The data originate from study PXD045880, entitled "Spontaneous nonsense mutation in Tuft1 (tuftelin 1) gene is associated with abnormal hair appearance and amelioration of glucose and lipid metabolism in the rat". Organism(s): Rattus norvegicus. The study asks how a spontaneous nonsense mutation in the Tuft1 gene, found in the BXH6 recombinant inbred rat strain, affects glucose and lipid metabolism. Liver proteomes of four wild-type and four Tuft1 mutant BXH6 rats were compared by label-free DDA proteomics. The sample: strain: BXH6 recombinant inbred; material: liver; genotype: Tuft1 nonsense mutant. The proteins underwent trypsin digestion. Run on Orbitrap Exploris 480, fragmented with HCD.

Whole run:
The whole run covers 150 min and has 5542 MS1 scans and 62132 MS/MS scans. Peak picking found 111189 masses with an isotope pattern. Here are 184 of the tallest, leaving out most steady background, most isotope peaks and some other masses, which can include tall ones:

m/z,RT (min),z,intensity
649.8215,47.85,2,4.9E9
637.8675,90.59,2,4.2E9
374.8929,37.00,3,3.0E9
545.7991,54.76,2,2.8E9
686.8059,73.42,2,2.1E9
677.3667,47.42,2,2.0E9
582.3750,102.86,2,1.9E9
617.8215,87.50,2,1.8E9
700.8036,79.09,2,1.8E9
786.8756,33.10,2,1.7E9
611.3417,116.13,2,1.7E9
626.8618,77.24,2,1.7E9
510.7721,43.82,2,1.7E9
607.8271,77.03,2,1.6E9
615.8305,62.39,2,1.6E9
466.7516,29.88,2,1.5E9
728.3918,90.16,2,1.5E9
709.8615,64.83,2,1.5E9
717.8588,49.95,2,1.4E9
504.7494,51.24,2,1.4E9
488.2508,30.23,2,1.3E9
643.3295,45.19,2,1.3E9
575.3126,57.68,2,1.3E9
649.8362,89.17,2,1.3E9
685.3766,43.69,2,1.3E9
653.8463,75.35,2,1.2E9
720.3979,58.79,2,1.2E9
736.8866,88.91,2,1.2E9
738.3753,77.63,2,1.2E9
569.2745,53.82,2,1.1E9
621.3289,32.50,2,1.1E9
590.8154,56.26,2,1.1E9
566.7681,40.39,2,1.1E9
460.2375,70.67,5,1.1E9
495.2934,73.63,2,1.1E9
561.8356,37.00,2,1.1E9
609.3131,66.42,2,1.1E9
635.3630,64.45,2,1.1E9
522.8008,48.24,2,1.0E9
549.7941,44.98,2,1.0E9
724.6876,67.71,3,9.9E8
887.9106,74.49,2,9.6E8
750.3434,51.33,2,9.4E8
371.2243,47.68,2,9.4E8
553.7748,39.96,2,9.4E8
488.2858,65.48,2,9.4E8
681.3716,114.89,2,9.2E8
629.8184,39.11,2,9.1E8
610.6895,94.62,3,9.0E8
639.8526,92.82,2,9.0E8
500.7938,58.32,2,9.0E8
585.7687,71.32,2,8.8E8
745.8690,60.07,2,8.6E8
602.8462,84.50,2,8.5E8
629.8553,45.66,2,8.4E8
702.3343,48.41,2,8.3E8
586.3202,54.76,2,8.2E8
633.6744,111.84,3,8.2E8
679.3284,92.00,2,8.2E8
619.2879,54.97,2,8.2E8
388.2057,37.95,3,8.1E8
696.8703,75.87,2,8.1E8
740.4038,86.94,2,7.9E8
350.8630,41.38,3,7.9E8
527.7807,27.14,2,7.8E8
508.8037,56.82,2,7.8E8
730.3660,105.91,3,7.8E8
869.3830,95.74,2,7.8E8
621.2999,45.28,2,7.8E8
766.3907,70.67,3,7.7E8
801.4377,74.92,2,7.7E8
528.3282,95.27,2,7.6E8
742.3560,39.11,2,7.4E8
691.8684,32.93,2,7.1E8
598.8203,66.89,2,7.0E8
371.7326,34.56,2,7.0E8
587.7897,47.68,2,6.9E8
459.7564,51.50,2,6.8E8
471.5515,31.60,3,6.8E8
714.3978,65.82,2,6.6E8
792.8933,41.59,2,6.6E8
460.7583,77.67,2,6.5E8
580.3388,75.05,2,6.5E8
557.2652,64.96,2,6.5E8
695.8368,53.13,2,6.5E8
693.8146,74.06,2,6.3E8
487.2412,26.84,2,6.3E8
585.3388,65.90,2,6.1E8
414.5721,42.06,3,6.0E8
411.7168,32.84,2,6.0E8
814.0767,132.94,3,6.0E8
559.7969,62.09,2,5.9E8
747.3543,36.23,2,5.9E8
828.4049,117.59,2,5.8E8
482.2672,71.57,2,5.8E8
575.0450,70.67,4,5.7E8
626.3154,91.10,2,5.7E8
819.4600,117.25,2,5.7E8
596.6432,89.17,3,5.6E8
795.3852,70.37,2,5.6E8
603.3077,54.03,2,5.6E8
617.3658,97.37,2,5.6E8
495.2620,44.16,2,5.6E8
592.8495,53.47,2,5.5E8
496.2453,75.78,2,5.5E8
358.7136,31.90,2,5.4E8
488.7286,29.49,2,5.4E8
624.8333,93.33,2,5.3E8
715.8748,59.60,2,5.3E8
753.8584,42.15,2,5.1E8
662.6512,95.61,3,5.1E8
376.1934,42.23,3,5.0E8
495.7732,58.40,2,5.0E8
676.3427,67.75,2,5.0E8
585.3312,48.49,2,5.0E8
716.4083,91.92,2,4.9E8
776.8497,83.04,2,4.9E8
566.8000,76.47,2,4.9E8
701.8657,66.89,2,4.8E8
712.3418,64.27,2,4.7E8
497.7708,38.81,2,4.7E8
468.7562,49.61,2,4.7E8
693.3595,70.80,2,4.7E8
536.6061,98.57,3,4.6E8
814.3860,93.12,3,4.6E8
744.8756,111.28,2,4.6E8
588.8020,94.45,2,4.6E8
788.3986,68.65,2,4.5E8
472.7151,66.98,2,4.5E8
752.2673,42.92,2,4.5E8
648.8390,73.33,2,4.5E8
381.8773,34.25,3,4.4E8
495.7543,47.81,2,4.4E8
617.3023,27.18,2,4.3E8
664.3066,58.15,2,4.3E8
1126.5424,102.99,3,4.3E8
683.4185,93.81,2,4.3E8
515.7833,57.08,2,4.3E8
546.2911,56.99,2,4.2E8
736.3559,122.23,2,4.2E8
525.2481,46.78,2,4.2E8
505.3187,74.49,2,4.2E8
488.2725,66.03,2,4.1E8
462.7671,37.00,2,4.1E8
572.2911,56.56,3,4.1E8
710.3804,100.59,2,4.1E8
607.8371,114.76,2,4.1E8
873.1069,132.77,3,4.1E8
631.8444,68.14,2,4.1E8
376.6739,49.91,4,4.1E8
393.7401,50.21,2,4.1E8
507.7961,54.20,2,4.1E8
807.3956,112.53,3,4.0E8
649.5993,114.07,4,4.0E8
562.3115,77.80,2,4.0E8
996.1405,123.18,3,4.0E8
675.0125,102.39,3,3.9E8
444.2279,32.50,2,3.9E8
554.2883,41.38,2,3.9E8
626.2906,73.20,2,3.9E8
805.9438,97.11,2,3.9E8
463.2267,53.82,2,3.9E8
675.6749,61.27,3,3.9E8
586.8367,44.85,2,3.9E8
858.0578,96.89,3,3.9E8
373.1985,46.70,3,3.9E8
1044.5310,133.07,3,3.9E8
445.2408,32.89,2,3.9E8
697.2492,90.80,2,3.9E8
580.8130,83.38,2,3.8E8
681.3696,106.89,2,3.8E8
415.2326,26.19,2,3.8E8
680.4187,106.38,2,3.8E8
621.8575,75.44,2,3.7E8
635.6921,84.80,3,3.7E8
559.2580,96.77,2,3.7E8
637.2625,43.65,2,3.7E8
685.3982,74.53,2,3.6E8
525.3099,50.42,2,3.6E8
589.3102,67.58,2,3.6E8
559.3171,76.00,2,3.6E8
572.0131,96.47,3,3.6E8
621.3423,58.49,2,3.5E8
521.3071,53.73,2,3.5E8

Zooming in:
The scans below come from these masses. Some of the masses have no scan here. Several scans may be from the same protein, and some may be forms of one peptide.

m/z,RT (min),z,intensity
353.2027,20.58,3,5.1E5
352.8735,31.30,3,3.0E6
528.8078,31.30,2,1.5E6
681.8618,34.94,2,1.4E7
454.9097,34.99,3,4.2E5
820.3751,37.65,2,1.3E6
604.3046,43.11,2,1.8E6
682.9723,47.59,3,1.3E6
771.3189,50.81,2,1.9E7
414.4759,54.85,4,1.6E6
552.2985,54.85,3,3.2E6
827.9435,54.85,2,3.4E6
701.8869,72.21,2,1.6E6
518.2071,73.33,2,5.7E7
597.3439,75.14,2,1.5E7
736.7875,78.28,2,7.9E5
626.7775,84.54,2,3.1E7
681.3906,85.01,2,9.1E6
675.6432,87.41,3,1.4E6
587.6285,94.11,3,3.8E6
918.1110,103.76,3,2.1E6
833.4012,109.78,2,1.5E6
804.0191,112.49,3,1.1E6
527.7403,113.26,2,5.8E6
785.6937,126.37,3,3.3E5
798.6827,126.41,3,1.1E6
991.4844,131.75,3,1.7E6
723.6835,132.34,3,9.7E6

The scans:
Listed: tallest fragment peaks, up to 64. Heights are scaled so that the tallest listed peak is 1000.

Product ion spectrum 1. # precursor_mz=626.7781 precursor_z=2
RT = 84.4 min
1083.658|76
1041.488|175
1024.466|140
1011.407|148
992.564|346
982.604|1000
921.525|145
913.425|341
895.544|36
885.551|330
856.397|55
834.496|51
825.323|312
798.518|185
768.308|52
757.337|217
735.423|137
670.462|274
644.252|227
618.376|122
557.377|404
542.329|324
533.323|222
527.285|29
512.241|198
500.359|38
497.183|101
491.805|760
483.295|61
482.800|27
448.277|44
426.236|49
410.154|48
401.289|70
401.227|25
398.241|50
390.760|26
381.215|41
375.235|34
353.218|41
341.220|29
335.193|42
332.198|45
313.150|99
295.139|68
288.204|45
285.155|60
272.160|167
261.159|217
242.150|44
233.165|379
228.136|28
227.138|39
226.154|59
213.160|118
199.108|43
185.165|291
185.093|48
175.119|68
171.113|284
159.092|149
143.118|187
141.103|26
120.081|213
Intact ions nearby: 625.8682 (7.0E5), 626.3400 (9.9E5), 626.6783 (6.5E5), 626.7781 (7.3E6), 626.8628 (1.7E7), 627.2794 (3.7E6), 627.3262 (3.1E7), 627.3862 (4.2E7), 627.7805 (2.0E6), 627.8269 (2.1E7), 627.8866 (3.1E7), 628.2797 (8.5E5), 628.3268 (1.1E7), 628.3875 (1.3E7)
Peptide candidates:
1. GALWGC(+45.99)EDISR	90%
Protein: Aspartate dehydrogenase domain-containing protein (Aspdh, Q5I0J9)
What each peak is: y1 = 175.119, y3 = 375.235, y6 = 768.308, y7 = 825.323, y8 = 1011.407, b3 = 242.150, immonium W = 159.092
Apparently also in the isolation window: LVQGVIFSC(+45.99)GGK, 2+, precursor 627.33. Ions: b2 = 213.160, b3 = 341.220, b4 = 398.241, y4 = 410.154, y5 = 497.183, y6 = 644.252, y7 = 757.337, y9 = 913.425, y10 = 1041.488

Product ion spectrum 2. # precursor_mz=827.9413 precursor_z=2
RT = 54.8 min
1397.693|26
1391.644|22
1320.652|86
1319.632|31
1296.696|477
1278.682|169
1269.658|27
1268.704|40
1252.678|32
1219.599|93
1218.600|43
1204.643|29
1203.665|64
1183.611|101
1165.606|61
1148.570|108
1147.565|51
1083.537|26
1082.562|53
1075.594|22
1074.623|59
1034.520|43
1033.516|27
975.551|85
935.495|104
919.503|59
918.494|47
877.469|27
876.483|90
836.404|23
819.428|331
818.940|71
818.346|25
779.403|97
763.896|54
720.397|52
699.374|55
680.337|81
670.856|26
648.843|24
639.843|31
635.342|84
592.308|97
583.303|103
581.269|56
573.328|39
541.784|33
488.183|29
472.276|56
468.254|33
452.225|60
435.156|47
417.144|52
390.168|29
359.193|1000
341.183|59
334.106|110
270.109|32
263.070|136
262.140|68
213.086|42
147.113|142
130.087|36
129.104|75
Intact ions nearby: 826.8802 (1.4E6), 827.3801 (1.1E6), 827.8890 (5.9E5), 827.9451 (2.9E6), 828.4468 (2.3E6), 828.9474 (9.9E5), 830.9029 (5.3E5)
Peptide candidates:
1. KEGHEVVGVFTIPDK	99%
Protein: Cytosolic 10-formyltetrahydrofolate dehydrogenase (Aldh1l1, P28037)
What each peak is: y1 = 147.113, y2 = 262.140, y3 = 359.193, y4 = 472.276, y5 = 573.328, y6 = 720.397, y8 = 876.483, y9 = 975.551, y10 = 1074.623, y11 = 1203.665, y13++ = 699.374, y14++ = 763.896, b4 = 452.225, b5 = 581.269, b6 = 680.337, b7 = 779.403, b9 = 935.495, b9++ = 468.254, b10 = 1082.562, b10++ = 541.784, b11 = 1183.611, b11++ = 592.308, b12 = 1296.696, y1-NH3 = 130.087, y3-H2O = 341.183, b11-H2O = 1165.606, b11-H2O++ = 583.303, b12-H2O = 1278.682, b12-H2O++ = 639.843, a12 = 1268.704, p-H2O++ = 818.940, p-NH3++ = 819.428, int PD = 213.086
Apparently also in the isolation window: M(+15.99)DATANDVPSPYEVK, 2+, precursor 826.88. Ions: b2 = 263.070, b3 = 334.106, b4 = 435.156, y5 = 635.342, y8 = 918.494, y9 = 1033.516, y10 = 1147.565, y11 = 1218.600

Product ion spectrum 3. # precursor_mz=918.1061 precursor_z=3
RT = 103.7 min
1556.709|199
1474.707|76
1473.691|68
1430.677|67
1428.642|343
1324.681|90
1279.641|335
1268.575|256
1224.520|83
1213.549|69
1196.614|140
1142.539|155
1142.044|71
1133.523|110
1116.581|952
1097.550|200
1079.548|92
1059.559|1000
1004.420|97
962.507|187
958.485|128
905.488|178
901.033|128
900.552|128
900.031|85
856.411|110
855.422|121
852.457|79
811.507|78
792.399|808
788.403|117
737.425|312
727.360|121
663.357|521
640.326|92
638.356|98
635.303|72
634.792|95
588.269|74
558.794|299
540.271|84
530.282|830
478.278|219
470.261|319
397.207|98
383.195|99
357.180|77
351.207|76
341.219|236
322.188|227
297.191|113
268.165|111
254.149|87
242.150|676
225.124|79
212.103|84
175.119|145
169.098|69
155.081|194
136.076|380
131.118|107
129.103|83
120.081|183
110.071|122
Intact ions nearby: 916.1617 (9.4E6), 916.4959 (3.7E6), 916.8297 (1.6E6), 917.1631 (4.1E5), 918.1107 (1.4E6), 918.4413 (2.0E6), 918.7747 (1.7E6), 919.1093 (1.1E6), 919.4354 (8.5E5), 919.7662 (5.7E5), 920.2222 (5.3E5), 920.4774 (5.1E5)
Peptide candidates:
1. LQVEPAVDTSGVQC(+45.99)YGPGIEGQGVFR	99%
Protein: Filamin A (Flna, A0A8I5ZV49)
What each peak is: y1 = 175.119, y2 = 322.188, y4 = 478.278, y6 = 663.357, y7 = 792.399, y8 = 905.488, y9 = 962.507, y10 = 1059.559, y10++ = 530.282, y11 = 1116.581, y11++ = 558.794, y12 = 1279.641, y12++ = 640.326, y13 = 1428.642, y14 = 1556.709, b2 = 242.150, b3 = 341.219, b4 = 470.261, b6 = 638.356, b7 = 737.425, b11 = 1097.550, b12 = 1196.614, b13 = 1324.681, y22-NH3++ = 1133.523, b2-NH3 = 225.124, int GP = 155.081, int PA = 169.098, int GPG = 212.103, int PAV = 268.165, int QVE = 357.180, int PAVD = 383.195, int VEPA = 397.207, immonium F = 120.081, immonium Y = 136.076

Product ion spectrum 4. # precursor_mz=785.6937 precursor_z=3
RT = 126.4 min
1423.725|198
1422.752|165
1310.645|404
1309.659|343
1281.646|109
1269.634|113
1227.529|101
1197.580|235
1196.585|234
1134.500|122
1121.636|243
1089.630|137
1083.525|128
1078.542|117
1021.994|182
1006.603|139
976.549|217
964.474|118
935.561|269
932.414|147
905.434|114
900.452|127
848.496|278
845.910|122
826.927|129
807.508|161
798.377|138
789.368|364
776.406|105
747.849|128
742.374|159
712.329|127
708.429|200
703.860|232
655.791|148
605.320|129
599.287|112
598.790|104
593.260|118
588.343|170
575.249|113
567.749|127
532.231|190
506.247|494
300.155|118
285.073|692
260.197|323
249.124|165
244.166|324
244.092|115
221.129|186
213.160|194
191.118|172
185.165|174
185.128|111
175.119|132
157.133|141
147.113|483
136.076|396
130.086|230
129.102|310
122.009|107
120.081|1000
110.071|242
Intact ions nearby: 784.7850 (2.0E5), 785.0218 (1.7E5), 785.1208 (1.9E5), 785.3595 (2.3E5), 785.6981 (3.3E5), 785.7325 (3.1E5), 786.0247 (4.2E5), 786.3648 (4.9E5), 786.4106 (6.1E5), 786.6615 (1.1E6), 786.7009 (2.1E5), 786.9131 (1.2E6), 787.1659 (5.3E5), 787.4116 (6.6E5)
Peptide candidates:
1. C(+45.99)YDQFFVHWDLLHVPC(+45.99)LK	99%
Protein: Mannose-P-dolichol utilization defect 1 protein (Mpdu1, A6HFS6)
What each peak is: y1 = 147.113, y2 = 260.197, y4 = 506.247, y5 = 605.320, y6 = 742.374, y10 = 1269.634, y11++ = 703.860, y13++ = 826.927, y14++ = 900.452, y15++ = 964.474, y16++ = 1021.994, y1-H2O = 129.102, y1-NH3 = 130.086, a1 = 122.009, a2 = 285.073, immonium H = 110.071, immonium F = 120.081, immonium Y = 136.076

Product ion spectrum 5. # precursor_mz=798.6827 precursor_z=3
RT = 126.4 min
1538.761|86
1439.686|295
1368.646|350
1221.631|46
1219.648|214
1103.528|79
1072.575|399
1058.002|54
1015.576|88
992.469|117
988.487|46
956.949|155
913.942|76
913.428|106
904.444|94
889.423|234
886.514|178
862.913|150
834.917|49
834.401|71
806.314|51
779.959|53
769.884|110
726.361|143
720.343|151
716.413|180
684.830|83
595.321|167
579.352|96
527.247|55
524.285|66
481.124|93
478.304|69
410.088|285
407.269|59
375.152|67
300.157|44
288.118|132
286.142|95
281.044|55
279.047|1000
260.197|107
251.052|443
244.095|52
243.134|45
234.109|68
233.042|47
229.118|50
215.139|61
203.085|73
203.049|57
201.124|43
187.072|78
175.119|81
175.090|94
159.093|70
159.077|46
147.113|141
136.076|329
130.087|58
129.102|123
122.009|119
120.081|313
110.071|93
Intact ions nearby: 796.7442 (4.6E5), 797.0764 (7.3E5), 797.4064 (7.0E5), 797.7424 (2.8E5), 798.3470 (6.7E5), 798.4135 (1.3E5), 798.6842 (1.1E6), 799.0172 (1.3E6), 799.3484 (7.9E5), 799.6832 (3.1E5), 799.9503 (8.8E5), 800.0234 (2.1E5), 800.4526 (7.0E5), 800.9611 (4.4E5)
Peptide candidates:
1. ELC(+45.99)DGLELENEDVYMATTFR	90%
Protein: Cytosolic 10-formyltetrahydrofolate dehydrogenase (Aldh1l1, P28037)
What each peak is: y1 = 175.119, y4 = 524.285, y5 = 595.321, y6 = 726.361, y7 = 889.423, y8 = 988.487, y9 = 1103.528, b2 = 243.134, b7 = 806.314, a2 = 215.139, immonium F = 120.081, immonium Y = 136.076
Apparently also in the isolation window: C(+45.99)EMASTGEVAC(+45.99)FGEGIHTAFLK, 3+, precursor 798.34. Ions: y1 = 147.113, y2 = 260.197, b2 = 279.047, y3 = 407.269, b3 = 410.088, y4 = 478.304, b4 = 481.124, y5 = 579.352, y6 = 716.413, y8 = 886.514, y10 = 1072.575, y11 = 1219.648, y12 = 1368.646, y13 = 1439.686, y14 = 1538.761

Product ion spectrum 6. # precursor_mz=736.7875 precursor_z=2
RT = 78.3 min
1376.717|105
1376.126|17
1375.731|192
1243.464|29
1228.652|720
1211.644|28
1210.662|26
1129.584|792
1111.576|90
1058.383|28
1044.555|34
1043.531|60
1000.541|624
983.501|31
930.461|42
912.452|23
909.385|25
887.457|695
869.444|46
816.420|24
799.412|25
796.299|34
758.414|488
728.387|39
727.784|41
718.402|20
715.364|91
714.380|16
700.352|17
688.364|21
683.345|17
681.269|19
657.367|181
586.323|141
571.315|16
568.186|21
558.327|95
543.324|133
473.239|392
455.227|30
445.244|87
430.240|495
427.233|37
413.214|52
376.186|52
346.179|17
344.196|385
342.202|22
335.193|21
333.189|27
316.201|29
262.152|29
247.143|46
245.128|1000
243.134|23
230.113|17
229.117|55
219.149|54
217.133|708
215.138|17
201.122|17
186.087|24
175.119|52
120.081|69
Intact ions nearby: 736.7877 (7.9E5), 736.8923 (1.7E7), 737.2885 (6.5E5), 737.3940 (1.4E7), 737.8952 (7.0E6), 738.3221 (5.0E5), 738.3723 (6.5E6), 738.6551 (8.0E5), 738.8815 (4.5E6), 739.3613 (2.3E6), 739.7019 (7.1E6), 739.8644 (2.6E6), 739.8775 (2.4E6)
Peptide candidates:
1. QTGQC(+45.99)LDIDEC(+45.99)R	90%
Protein: Fibulin-5 (Fbln5, Q9WVH8)
What each peak is: y1 = 175.119, y4 = 568.186, y5 = 681.269, y6 = 796.299, y7 = 909.385, y8 = 1058.383, y10 = 1243.464, b2 = 230.113, p-H2O++ = 727.784

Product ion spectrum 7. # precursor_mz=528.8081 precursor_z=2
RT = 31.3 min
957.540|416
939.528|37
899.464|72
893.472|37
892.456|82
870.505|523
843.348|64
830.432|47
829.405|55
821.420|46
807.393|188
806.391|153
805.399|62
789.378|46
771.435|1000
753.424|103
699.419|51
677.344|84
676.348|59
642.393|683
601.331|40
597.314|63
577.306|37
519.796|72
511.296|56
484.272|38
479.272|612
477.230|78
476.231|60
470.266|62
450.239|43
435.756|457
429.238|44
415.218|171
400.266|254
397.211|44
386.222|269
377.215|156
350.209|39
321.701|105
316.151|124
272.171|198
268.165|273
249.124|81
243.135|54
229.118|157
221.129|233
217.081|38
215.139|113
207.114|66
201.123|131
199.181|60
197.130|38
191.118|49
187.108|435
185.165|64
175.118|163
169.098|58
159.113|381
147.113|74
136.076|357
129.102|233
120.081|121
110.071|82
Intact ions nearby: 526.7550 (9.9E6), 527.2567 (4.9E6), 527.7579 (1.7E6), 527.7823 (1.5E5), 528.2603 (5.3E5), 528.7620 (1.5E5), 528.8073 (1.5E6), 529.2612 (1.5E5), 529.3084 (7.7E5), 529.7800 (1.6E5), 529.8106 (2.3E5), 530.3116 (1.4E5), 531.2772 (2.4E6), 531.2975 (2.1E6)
Peptide candidates:
1. VSVEIEKPR	99%
Protein: Ketohexokinase (Khk, Q02974)
What each peak is: y1 = 175.118, y2 = 272.171, y3 = 400.266, y5 = 642.393, y5++ = 321.701, y6 = 771.435, y6++ = 386.222, y7 = 870.505, y7++ = 435.756, y8 = 957.540, y8++ = 479.272, b2 = 187.108, b4 = 415.218, y4-H2O = 511.296, y6-H2O = 753.424, y6-H2O++ = 377.215, y8-H2O = 939.528, y8-H2O++ = 470.266, b2-H2O = 169.098, b3-H2O = 268.165, b4-H2O = 397.211, a2 = 159.113, p-H2O++ = 519.796, int VE-CO = 201.123, int EI-CO = 215.139, int VE = 229.118, int EI = 243.135, int SVE = 316.151

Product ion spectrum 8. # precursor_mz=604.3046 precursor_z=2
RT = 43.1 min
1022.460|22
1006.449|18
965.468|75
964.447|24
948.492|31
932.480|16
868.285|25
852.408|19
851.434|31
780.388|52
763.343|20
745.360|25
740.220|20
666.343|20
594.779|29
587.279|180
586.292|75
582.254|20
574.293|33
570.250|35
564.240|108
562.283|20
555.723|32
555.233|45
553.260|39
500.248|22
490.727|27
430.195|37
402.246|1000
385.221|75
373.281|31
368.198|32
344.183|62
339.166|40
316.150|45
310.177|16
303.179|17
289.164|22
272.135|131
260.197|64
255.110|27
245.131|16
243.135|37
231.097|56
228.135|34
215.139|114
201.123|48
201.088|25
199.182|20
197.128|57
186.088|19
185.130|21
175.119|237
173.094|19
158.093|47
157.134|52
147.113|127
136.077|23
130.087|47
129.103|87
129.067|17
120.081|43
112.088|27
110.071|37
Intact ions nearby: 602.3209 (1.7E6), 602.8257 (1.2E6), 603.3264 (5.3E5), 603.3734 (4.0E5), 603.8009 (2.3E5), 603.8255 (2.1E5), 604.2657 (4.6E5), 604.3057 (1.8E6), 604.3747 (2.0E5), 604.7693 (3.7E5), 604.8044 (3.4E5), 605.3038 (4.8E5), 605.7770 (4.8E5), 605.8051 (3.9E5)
Peptide candidates:
1. EINANINEYK	99%
Protein: Dynamin-binding protein (Dnmbp, M0R4F8)
What each peak is: y1 = 147.113, y2 = 310.177, y4 = 553.260, y5 = 666.343, y6 = 780.388, y7 = 851.434, y8 = 965.468, b2 = 243.135, y1-H2O = 129.103, y1-NH3 = 130.087, b3-H2O = 339.166, a2 = 215.139, immonium Y = 136.077

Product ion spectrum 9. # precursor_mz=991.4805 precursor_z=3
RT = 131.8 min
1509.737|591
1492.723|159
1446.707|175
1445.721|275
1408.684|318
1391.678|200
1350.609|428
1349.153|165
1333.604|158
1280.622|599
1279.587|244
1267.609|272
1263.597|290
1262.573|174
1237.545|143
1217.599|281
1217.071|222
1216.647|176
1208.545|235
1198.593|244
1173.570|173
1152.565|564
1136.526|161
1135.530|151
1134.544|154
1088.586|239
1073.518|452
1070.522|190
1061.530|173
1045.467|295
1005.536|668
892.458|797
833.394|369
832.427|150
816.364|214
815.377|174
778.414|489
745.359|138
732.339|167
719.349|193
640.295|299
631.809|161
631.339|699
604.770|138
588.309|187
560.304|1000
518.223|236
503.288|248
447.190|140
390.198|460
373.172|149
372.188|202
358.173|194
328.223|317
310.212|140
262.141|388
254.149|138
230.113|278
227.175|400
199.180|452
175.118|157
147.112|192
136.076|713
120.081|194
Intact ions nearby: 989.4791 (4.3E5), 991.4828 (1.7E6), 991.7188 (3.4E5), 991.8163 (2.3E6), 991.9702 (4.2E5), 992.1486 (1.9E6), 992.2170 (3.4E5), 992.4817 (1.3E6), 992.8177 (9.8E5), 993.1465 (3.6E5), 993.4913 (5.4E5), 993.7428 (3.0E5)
Peptide candidates:
1. LLTMEMNPDYAAITQQM(+15.99)LNFAGLQDK	99%
Protein: Catechol O-methyltransferase (Comt, P22734)
What each peak is: y1 = 147.112, y2 = 262.141, y3 = 390.198, y4 = 503.288, y5 = 560.304, y6 = 631.339, y7 = 778.414, y8 = 892.458, y9 = 1005.536, y10 = 1152.565, y11 = 1280.622, y12 = 1408.684, y13 = 1509.737, y19++ = 1070.522, b2 = 227.175, b3 = 328.223, b5 = 588.309, b6 = 719.349, b7 = 833.394, b9 = 1045.467, b10 = 1208.545, b11 = 1279.587, b12 = 1350.609, y3-H2O = 372.188, y3-NH3 = 373.172, y10-H2O = 1134.544, y10-NH3 = 1135.530, y11-NH3 = 1263.597, y11-H2O++ = 631.809, y12-NH3 = 1391.678, y13-NH3 = 1492.723, y19-H2O++ = 1061.530, b3-H2O = 310.212, b7-H2O = 815.377, b7-NH3 = 816.364, b12-NH3 = 1333.604, a2 = 199.180, int TQ = 230.113, int TQQ = 358.173, int PDYA = 447.190, int PDYAA = 518.223, immonium F = 120.081, immonium Y = 136.076, y10-NH3 isotope = 1136.526

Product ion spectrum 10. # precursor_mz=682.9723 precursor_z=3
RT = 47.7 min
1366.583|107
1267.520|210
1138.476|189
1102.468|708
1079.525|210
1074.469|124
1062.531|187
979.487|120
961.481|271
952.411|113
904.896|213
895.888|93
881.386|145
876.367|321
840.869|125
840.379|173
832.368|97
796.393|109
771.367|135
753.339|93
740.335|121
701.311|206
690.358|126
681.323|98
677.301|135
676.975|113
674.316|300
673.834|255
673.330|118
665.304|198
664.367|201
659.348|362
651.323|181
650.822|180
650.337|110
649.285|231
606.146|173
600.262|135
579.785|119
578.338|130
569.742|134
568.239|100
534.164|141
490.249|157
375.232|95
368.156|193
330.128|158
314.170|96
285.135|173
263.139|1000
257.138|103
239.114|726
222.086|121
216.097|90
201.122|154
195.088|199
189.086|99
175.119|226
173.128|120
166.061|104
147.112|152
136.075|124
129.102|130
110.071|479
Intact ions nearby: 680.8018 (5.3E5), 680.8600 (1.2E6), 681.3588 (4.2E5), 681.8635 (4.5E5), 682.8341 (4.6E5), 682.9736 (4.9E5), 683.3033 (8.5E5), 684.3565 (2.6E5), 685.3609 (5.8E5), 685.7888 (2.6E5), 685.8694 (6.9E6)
Peptide candidates:
1. THEAEIVEGENHTYC(+45.99)IR	99%
Protein: Filamin A (Flna, A0A8I5ZV49)
What each peak is: y1 = 175.119, y4 = 600.262, y5 = 701.311, y7 = 952.411, y9 = 1138.476, y9++ = 569.742, y10 = 1267.520, y11 = 1366.583, y12++ = 740.335, y14++ = 840.379, y15++ = 904.896, y16+++ = 649.285, b2 = 239.114, b3 = 368.156, b5 = 568.239, b6 = 681.323, y15-H2O++ = 895.888, p-H2O+++ = 676.975, p-NH3+++ = 677.301, int AEI = 314.170, int EAE = 330.128, immonium H = 110.071, immonium Y = 136.075

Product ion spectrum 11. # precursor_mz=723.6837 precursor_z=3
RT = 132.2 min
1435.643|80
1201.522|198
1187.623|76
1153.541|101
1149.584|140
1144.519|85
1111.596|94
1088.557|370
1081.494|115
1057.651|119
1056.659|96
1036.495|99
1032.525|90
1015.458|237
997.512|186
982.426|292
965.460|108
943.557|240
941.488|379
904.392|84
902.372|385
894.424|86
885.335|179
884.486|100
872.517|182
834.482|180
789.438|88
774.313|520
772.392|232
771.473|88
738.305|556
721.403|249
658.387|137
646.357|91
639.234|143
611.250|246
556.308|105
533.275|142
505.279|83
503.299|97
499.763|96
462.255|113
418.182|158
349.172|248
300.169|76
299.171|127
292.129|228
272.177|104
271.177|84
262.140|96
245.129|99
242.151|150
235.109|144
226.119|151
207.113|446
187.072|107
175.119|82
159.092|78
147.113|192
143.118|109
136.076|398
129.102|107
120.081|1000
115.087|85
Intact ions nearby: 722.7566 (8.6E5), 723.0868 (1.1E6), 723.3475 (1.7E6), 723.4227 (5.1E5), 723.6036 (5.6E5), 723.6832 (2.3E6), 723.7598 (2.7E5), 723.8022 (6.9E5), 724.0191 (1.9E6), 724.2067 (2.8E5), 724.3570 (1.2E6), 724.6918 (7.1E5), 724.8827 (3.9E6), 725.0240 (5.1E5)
Peptide candidates:
1. ADHADEVPFVFGSFFWGIK	99%
Protein: Acylcarnitine hydrolase (Ces2c, O70631)
What each peak is: y1 = 147.113, y4 = 503.299, y8 = 941.488, y9 = 1088.557, y10 = 1187.623, b2 = 187.072, b6 = 639.234, b7 = 738.305, b8++ = 418.182, b9 = 982.426, b10 = 1081.494, y1-H2O = 129.102, int FGS = 292.129, immonium F = 120.081, immonium W = 159.092

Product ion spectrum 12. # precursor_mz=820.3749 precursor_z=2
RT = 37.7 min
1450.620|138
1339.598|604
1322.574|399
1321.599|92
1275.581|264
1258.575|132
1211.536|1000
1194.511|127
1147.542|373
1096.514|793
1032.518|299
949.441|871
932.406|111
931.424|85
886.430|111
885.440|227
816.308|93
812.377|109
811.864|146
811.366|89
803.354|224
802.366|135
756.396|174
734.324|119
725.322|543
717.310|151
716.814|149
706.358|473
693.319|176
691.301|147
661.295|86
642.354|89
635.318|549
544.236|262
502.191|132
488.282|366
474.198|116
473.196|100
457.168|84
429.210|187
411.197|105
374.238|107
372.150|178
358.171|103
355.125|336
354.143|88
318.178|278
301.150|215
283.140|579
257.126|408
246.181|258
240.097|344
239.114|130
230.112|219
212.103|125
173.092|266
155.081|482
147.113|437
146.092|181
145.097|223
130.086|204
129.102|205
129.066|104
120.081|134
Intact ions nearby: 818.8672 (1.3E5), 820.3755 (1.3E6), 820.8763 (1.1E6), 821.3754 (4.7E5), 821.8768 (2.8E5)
Peptide candidates:
1. ATQQDFENAM(+15.99)NQVK	99%
Protein: Enoyl-CoA delta isomerase 2 (Eci2, Q5XIC0)
What each peak is: y1 = 147.113, y2 = 246.181, y3 = 374.238, y4 = 488.282, y5 = 635.318, y6 = 706.358, y8 = 949.441, y9 = 1096.514, y10 = 1211.536, y11 = 1339.598, y12++ = 734.324, b2 = 173.092, b3 = 301.150, b4 = 429.210, b5 = 544.236, b6 = 691.301, y1-H2O = 129.102, y1-NH3 = 130.086, y6-CH4SO = 642.354, y7-CH4SO = 756.396, y8-CH4SO = 885.440, y8-H2O = 931.424, y8-NH3 = 932.406, y10-CH4SO = 1147.542, y10-NH3 = 1194.511, y11-NH3 = 1322.574, y11-H2O++ = 661.295, y12-NH3 = 1450.620, y12-H2O++ = 725.322, b2-H2O = 155.081, b3-H2O = 283.140, b4-H2O = 411.197, a2 = 145.097, p-H2O++ = 811.366, p-NH3++ = 811.864, int TQ-H2O = 212.103, int TQ = 230.112, int QQ = 257.126, int TQQ = 358.171, int QQD = 372.150, int TQQD = 473.196, immonium F = 120.081

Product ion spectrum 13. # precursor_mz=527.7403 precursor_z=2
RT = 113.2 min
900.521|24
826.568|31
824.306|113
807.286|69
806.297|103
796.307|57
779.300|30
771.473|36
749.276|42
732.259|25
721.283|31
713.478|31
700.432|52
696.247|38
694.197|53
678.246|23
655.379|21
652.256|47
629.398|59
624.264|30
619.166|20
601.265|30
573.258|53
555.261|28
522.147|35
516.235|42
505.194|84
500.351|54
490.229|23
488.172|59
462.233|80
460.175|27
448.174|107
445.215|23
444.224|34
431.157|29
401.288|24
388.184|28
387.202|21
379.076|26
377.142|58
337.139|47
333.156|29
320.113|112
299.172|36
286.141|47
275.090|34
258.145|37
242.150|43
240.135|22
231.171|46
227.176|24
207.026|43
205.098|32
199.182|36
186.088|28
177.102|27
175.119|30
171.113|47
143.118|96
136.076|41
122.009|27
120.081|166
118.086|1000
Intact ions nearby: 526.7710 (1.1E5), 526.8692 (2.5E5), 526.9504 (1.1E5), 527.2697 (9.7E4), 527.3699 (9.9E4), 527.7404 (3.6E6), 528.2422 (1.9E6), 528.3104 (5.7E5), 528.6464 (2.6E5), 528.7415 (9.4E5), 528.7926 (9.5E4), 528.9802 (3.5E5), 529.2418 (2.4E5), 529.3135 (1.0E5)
Peptide candidates:
1. C(+45.99)GLQGFDGIV	99%
Protein: Ketohexokinase (Khk, Q02974)
What each peak is: y1 = 118.086, y2 = 231.171, b2 = 207.026, b3 = 320.113, b4 = 448.174, b5 = 505.194, b6 = 652.256, b8 = 824.306, b5-NH3 = 488.172, b7-H2O = 749.276, b8-H2O = 806.297, b8-NH3 = 807.286, a1 = 122.009, a6 = 624.264, int GL-CO = 143.118, int GL = 171.113, int GF-CO = 177.102, int QG = 186.088, int GF = 205.098, int LQ = 242.150, int DGI = 286.141, int GLQ = 299.172, int QGF = 333.156, immonium F = 120.081

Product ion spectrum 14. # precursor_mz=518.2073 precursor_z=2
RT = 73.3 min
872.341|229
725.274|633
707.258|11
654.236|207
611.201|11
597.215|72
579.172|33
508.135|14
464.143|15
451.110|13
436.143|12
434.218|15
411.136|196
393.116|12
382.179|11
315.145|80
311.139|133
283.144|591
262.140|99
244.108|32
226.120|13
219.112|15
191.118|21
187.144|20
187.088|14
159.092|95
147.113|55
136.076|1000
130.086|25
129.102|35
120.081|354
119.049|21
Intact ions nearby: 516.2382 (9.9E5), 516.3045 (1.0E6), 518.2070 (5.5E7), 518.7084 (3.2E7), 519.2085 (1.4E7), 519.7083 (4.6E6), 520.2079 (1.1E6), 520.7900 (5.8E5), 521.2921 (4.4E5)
Peptide candidates:
1. YFAGWC(+45.99)DK	99%
Protein: Cytosolic 10-formyltetrahydrofolate dehydrogenase (Aldh1l1, P28037)
What each peak is: y1 = 147.113, y2 = 262.140, y3 = 411.136, y4 = 597.215, y5 = 654.236, y6 = 725.274, y7 = 872.341, b2 = 311.139, b3 = 382.179, y1-H2O = 129.102, y1-NH3 = 130.086, y6-H2O = 707.258, a2 = 283.144, int FA-CO = 191.118, int FA = 219.112, int GW = 244.108, int AGW = 315.145, int WC(+45.99)D = 451.110, int AGWC(+45.99) = 464.143, int GWC(+45.99)D = 508.135, immonium F = 120.081, immonium Y = 136.076, immonium W = 159.092

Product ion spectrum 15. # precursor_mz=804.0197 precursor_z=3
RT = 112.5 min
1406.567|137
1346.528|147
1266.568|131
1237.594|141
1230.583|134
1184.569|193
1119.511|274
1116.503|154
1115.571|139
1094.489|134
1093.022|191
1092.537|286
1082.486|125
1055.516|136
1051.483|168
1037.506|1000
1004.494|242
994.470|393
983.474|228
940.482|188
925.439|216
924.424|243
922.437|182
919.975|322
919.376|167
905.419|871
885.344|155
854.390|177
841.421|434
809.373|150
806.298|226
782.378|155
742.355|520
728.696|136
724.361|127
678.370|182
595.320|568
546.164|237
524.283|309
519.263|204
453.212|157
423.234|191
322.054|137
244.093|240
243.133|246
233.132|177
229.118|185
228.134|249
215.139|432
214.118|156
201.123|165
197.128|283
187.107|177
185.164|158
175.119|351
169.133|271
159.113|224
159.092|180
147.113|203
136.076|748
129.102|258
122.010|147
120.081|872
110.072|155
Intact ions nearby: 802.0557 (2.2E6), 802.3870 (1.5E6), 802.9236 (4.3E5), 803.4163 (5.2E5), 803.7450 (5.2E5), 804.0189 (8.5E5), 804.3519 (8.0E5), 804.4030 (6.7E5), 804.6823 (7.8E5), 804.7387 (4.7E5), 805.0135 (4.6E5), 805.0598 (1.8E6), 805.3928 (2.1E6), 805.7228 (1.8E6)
Against scan 5, this peptide measures about 16.01 Da heavier. The peaks in common include that scan's b2, b7, y1, y4 and y5. Moved by the same mass: that scan's y6 to 742.355, y7 to 905.419, y8 to 1004.494.
Peptide candidates:
1. ELC(+45.99)DGLELENEDVYM(+15.99)ATTFR	99%
Protein: Cytosolic 10-formyltetrahydrofolate dehydrogenase (Aldh1l1, P28037)
What each peak is: y1 = 175.119, y3 = 423.234, y4 = 524.283, y5 = 595.320, y6 = 742.355, y7 = 905.419, y7++ = 453.212, y8 = 1004.494, y9 = 1119.511, b2 = 243.133, b7 = 806.298, y7-CH4SO = 841.421, y8-CH4SO = 940.482, y9-CH4SO = 1055.516, b5-H2O = 546.164, a2 = 215.139, int C(+45.99)DG = 322.054, immonium F = 120.081, immonium Y = 136.076

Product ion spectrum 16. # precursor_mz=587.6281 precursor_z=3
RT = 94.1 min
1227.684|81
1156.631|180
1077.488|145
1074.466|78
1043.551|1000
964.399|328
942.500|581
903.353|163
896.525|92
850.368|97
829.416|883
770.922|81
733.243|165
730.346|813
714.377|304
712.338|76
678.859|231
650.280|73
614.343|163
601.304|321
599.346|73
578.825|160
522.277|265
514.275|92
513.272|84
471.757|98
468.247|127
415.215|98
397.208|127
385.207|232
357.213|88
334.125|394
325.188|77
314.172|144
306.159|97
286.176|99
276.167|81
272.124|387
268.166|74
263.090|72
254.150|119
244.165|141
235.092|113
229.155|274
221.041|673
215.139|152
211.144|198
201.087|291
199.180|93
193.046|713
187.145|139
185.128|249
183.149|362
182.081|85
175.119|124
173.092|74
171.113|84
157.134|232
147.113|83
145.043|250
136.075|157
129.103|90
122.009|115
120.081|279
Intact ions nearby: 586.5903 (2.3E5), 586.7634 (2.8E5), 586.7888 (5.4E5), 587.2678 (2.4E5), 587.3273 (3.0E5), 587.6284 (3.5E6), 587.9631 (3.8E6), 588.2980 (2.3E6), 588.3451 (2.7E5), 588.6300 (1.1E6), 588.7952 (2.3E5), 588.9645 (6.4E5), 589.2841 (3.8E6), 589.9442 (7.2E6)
Peptide candidates:
1. AC(+45.99)LAEAITLVESTHTR	99%
Protein: Metabolism of cobalamin associated A (Mmaa, A0ABK0LT57)
What each peak is: y1 = 175.119, y2 = 276.167, y4 = 514.275, y5 = 601.304, y6 = 730.346, y7 = 829.416, y7++ = 415.215, y8 = 942.500, y8++ = 471.757, y9 = 1043.551, y9++ = 522.277, y10 = 1156.631, y10++ = 578.825, y11 = 1227.684, y11++ = 614.343, y12++ = 678.859, y13++ = 714.377, y14++ = 770.922, b2 = 221.041, b3 = 334.125, y6-H2O = 712.338, y9-H2O++ = 513.272, a2 = 193.046, int LA-CO = 157.134, int AE-CO = 173.092, int LA = 185.128, int IT-CO = 187.145, int AE = 201.087, int IT = 215.139, int C(+45.99)L-CO = 235.092, int C(+45.99)L = 263.090, int AIT-H2O = 268.166, int AEA = 272.124, int AIT = 286.176, int LAE = 314.172, int LAEA = 385.207

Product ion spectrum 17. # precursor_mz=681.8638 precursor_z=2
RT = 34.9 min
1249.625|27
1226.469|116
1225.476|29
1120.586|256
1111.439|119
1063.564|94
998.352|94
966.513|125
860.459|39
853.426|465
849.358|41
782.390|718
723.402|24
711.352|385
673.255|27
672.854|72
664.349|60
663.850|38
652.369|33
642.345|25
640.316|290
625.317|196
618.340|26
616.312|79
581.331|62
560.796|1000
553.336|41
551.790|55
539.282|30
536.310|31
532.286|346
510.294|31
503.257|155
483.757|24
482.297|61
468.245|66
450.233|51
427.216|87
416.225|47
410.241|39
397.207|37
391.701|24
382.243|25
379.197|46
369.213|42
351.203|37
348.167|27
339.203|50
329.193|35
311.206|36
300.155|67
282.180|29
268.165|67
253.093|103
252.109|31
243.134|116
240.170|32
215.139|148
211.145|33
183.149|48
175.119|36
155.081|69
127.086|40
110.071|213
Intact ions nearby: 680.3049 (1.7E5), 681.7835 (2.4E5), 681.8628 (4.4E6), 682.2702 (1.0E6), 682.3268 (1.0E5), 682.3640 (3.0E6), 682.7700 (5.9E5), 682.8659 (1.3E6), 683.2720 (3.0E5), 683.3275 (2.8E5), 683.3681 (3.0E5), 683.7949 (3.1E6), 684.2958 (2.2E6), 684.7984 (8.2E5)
Peptide candidates:
1. LEGPLAAAHSSGPR	99%
Protein: Aspartate dehydrogenase domain-containing protein (Aspdh, Q5I0J9)
What each peak is: y1 = 175.119, y3 = 329.193, y4 = 416.225, y5 = 503.257, y6 = 640.316, y7 = 711.352, y8 = 782.390, y8++ = 391.701, y9 = 853.426, y9++ = 427.216, y10 = 966.513, y10++ = 483.757, y11 = 1063.564, y11++ = 532.286, y12 = 1120.586, y12++ = 560.796, y13 = 1249.625, y13++ = 625.317, b2 = 243.134, b3 = 300.155, b4 = 397.207, b5 = 510.294, b6 = 581.331, b7 = 652.369, b8 = 723.402, b9 = 860.459, y12-H2O++ = 551.790, y13-H2O++ = 616.312, b4-H2O = 379.197, a2 = 215.139, a4 = 369.213, a5 = 482.297, a6 = 553.336, p-H2O++ = 672.854, int GP-CO = 127.086, int GP = 155.081, int PL-CO = 183.149, int PL = 211.145, int GPL = 268.165, int PLA = 282.180, int GPLA = 339.203, immonium H = 110.071

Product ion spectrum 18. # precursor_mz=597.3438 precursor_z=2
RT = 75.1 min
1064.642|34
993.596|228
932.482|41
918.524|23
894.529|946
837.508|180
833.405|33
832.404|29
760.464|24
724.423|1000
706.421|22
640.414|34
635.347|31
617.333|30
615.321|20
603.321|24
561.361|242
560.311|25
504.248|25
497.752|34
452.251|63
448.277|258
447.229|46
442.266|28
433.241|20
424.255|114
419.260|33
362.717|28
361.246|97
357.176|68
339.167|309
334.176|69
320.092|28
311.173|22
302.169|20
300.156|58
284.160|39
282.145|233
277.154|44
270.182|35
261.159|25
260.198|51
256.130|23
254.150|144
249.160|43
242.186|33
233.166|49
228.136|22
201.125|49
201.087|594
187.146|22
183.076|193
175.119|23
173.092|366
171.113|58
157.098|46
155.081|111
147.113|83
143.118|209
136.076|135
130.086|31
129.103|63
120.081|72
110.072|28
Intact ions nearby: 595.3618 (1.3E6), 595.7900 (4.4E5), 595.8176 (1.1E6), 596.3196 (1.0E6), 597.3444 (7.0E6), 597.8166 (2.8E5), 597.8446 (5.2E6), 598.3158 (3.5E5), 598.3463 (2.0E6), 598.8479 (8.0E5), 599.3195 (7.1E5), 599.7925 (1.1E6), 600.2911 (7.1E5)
Peptide candidates:
1. EAVGIYISTLK	99%
Protein: Activator of 90 kDa heat shock protein ATPase homolog 1 (Ahsa1, M0R811)
What each peak is: y1 = 147.113, y2 = 260.198, y3 = 361.246, y4 = 448.277, y5 = 561.361, y6 = 724.423, y6++ = 362.717, y7 = 837.508, y7++ = 419.260, y8 = 894.529, y9 = 993.596, y10 = 1064.642, b2 = 201.087, b3 = 300.156, b4 = 357.176, y1-H2O = 129.103, y1-NH3 = 130.086, y2-H2O = 242.186, y6-H2O = 706.421, b2-H2O = 183.076, b3-H2O = 282.145, b4-H2O = 339.167, b5-H2O = 452.251, b6-H2O = 615.321, a2 = 173.092, int AV-CO = 143.118, int VG = 157.098, int AV = 171.113, int IS = 201.125, int AVG = 228.136, int IY-CO = 249.160, int VGI = 270.182, int IY = 277.154, int IST-H2O = 284.160, int IST = 302.169, int GIY = 334.176, int VGIY = 433.241, immonium Y = 136.076

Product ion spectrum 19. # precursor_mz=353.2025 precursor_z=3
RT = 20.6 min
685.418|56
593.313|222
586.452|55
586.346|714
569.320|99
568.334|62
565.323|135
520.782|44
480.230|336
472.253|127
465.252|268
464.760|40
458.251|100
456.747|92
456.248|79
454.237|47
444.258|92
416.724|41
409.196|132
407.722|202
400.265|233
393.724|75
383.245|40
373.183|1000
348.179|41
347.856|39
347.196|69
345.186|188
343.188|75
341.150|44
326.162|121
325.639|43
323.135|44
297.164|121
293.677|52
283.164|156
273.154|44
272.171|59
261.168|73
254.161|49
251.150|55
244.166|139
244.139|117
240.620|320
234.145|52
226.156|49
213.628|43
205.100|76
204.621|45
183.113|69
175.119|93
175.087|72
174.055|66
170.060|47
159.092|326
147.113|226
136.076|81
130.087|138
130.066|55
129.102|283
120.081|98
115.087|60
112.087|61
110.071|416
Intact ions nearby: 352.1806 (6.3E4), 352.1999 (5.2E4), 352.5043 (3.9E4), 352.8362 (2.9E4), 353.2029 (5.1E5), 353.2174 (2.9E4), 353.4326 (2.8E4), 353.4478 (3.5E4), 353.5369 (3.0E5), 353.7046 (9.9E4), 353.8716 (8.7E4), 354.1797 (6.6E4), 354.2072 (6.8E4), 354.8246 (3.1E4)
Peptide candidates:
1. RSEVWRPK	99%
Protein: Metabolism of cobalamin associated A (Mmaa, A0ABK0LT57)
What each peak is: y1 = 147.113, y2 = 244.166, y3 = 400.265, y4 = 586.346, y4++ = 293.677, y5 = 685.418, b2 = 244.139, b3 = 373.183, b4 = 472.253, b6++ = 407.722, b7++ = 456.248, y1-H2O = 129.102, y1-NH3 = 130.087, y2-H2O = 226.156, y3-NH3 = 383.245, y4-H2O = 568.334, y4-NH3 = 569.320, b4-H2O = 454.237, a3 = 345.186, a4 = 444.258, p-H2O+++ = 347.196, int RP = 254.161, int WR = 343.188, immonium R-NH3 = 112.087, immonium W = 159.092

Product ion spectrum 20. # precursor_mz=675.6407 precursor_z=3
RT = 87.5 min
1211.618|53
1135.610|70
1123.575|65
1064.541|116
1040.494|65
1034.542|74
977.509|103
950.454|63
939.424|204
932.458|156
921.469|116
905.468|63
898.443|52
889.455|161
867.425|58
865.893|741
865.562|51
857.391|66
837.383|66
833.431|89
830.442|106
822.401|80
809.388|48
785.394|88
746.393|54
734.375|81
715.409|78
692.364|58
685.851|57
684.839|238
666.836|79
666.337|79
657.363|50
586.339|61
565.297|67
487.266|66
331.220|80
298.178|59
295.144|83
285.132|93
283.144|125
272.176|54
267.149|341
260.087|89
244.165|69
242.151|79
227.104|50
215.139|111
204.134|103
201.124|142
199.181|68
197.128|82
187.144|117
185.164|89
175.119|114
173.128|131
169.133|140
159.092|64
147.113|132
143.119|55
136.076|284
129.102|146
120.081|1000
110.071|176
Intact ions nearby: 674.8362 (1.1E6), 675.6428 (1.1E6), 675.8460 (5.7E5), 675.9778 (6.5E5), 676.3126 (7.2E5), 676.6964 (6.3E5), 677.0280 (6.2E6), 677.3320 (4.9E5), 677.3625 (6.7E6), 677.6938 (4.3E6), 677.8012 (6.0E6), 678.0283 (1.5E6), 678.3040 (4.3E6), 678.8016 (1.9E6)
Peptide candidates:
1. FFGGC(+45.99)VPEMVLTHDDRR	90%
Protein: Methionine--tRNA ligase, cytoplasmic (Mars1, D3Z941)
What each peak is: y1 = 175.119, y2 = 331.220, y11++ = 684.839, y12++ = 734.375, y14++ = 837.383, y15++ = 865.893, y16++ = 939.424, b2 = 295.144, a2 = 267.149, int VP-CO = 169.133, int LT-CO = 187.144, int VP = 197.128, int LT = 215.139, int PE = 227.104, immonium H = 110.071, immonium F = 120.081

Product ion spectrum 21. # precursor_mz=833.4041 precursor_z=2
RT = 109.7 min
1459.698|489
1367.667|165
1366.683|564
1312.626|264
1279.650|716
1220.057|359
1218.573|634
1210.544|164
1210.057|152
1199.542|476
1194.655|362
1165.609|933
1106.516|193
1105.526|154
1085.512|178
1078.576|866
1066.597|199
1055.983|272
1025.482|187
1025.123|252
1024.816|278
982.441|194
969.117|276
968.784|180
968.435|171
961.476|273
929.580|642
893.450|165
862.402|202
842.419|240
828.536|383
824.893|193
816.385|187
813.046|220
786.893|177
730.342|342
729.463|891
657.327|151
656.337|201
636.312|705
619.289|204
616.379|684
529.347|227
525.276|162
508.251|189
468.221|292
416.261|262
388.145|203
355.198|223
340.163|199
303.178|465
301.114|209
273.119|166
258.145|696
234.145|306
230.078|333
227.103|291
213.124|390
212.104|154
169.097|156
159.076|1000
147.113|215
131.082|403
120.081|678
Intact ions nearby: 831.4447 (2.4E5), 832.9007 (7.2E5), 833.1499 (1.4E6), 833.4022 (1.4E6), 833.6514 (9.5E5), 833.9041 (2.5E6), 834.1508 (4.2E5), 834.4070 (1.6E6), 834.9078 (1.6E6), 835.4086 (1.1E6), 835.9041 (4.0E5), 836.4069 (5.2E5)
Peptide candidates:
1. GGNASNSC(+45.99)TVLSLLGAR	99%
Protein: Ketohexokinase (Khk, Q02974)
What each peak is: y3 = 303.178, y4 = 416.261, y5 = 529.347, y6 = 616.379, y7 = 729.463, y8 = 828.536, y9 = 929.580, y10 = 1078.576, y11 = 1165.609, y12 = 1279.650, y13 = 1366.683, p-NH3++ = 824.893, int NAS = 273.119

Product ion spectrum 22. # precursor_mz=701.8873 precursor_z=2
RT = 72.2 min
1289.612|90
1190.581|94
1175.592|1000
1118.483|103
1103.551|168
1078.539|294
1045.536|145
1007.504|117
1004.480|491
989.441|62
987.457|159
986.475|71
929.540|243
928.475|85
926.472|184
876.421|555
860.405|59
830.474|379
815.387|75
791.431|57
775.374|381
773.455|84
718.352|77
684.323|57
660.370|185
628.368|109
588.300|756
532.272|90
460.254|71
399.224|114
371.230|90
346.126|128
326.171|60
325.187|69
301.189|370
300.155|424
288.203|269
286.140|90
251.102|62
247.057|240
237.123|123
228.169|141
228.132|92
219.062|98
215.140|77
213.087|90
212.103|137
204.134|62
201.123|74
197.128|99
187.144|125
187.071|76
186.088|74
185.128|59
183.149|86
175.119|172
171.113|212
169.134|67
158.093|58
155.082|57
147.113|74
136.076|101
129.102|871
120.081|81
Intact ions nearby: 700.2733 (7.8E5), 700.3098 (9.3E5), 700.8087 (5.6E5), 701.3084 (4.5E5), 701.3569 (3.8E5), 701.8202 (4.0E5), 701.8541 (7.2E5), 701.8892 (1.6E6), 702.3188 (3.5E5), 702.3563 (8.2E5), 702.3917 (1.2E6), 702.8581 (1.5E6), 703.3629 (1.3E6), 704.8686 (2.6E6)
Peptide candidates:
1. KVPC(+45.99)VGLSIGVER	99%
Protein: Histidine--tRNA ligase, cytoplasmic (Hars1, Q4QQV4)
What each peak is: y1 = 175.119, y4 = 460.254, y6 = 660.370, y7 = 773.455, y8 = 830.474, y9 = 929.540, y10 = 1078.539, y11 = 1175.592, y11++ = 588.300, b2 = 228.169, y1-NH3 = 158.093, int GVE = 286.140, int VPC(+45.99) = 346.126, int GLSI = 371.230
Apparently also in the isolation window: LGEVQTGWEDLR, 2+, precursor 701.85. Ions: b2 = 171.113, y2 = 288.203, b3 = 300.155, b4 = 399.224, y4 = 532.272, y5 = 718.352, y6 = 775.374, y7 = 876.421, y8 = 1004.480, y9 = 1103.551, y11 = 1289.612

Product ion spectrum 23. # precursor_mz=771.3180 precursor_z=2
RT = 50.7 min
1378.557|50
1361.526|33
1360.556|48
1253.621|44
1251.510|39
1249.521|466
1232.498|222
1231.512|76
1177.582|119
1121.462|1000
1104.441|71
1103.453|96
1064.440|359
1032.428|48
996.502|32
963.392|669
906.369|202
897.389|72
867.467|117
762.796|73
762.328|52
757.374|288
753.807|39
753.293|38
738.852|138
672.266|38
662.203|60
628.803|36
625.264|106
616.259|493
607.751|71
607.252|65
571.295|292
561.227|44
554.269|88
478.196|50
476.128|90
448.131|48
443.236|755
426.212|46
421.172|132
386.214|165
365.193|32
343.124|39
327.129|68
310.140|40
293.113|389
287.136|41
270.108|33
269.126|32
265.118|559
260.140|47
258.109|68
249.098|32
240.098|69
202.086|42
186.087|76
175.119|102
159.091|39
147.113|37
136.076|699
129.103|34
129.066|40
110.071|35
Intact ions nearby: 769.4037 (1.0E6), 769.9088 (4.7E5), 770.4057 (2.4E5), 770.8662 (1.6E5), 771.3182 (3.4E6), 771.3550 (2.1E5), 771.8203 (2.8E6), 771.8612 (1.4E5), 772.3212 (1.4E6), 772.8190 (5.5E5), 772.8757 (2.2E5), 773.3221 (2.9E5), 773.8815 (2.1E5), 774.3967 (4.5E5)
Peptide candidates:
1. YEQGTGC(+45.99)WQGPNR	99%
Protein: Glucosidase 2 subunit beta (Prkcsh, F7EM53)
What each peak is: y1 = 175.119, y3 = 386.214, y4 = 443.236, y5 = 571.295, y6 = 757.374, y7 = 906.369, y8 = 963.392, y9 = 1064.440, y10 = 1121.462, y11 = 1249.521, y11++ = 625.264, y12 = 1378.557, b2 = 293.113, b3 = 421.172, b4 = 478.196, y4-NH3 = 426.212, y5-NH3 = 554.269, y10-H2O = 1103.453, y10-NH3 = 1104.441, y11-H2O = 1231.512, y11-NH3 = 1232.498, y11-H2O++ = 616.259, y12-H2O = 1360.556, y12-NH3 = 1361.526, a2 = 265.118, p-NH3++ = 762.796, int QG = 186.087, int EQ-H2O = 240.098, int EQ = 258.109, int GPN = 269.126, int QGT = 287.136, immonium Y = 136.076, immonium W = 159.091

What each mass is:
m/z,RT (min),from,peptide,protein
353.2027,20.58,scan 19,RSEVWRPK,Mmaa
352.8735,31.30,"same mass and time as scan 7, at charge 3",VSVEIEKPR,Khk
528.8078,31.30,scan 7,VSVEIEKPR,Khk
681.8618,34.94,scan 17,LEGPLAAAHSSGPR,Aspdh
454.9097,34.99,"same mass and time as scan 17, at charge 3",LEGPLAAAHSSGPR,Aspdh
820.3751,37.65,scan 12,ATQQDFENAM(+15.99)NQVK,Eci2
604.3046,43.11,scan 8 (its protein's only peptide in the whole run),EINANINEYK,Dnmbp (rests on one peptide)
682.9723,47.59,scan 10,THEAEIVEGENHTYC(+45.99)IR,Flna
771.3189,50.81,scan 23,YEQGTGC(+45.99)WQGPNR,Prkcsh
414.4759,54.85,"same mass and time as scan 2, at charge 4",KEGHEVVGVFTIPDK,Aldh1l1
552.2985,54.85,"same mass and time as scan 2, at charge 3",KEGHEVVGVFTIPDK,Aldh1l1
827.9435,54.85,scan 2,KEGHEVVGVFTIPDK,Aldh1l1
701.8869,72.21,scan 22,KVPC(+45.99)VGLSIGVER,Hars1
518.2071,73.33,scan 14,YFAGWC(+45.99)DK,Aldh1l1
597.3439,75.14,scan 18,EAVGIYISTLK,Ahsa1
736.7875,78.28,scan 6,QTGQC(+45.99)LDIDEC(+45.99)R,Fbln5
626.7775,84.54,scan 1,GALWGC(+45.99)EDISR,Aspdh
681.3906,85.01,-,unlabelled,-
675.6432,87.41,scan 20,FFGGC(+45.99)VPEMVLTHDDRR,Mars1
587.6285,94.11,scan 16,AC(+45.99)LAEAITLVESTHTR,Mmaa
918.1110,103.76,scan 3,LQVEPAVDTSGVQC(+45.99)YGPGIEGQGVFR,Flna
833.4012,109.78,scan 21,GGNASNSC(+45.99)TVLSLLGAR,Khk
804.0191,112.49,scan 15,ELC(+45.99)DGLELENEDVYM(+15.99)ATTFR,Aldh1l1
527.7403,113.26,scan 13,C(+45.99)GLQGFDGIV,Khk
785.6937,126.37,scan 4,C(+45.99)YDQFFVHWDLLHVPC(+45.99)LK,Mpdu1
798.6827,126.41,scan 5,ELC(+45.99)DGLELENEDVYMATTFR,Aldh1l1
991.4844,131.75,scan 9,LLTMEMNPDYAAITQQM(+15.99)LNFAGLQDK,Comt
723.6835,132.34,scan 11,ADHADEVPFVFGSFFWGIK,Ces2c

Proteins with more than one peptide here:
- Scans 1 and 17: 2 peptides of Aspartate dehydrogenase domain-containing protein (Aspdh, Q5I0J9). These scans cover residues 130-140 and 163-176 of its 297 residues.
- Scans 2, 5, 14 and 15: 3 peptides of Cytosolic 10-formyltetrahydrofolate dehydrogenase (Aldh1l1, P28037). These scans cover residues 21-35, 366-385 and 532-539 of its 902 residues.
- Scans 3 and 10: 2 peptides of Filamin A (Flna, A0A8I5ZV49). These scans cover residues 1247-1272 and 2185-2201 of its 2647 residues.
- Scans 7, 13 and 21: 3 peptides of Ketohexokinase (Khk, Q02974). These scans cover residues 40-56, 168-176 and 289-298 of its 298 residues.
- Scans 16 and 19: 2 peptides of Metabolism of cobalamin associated A (Mmaa, A0ABK0LT57). These scans cover residues 96-111 and 313-320 of its 425 residues.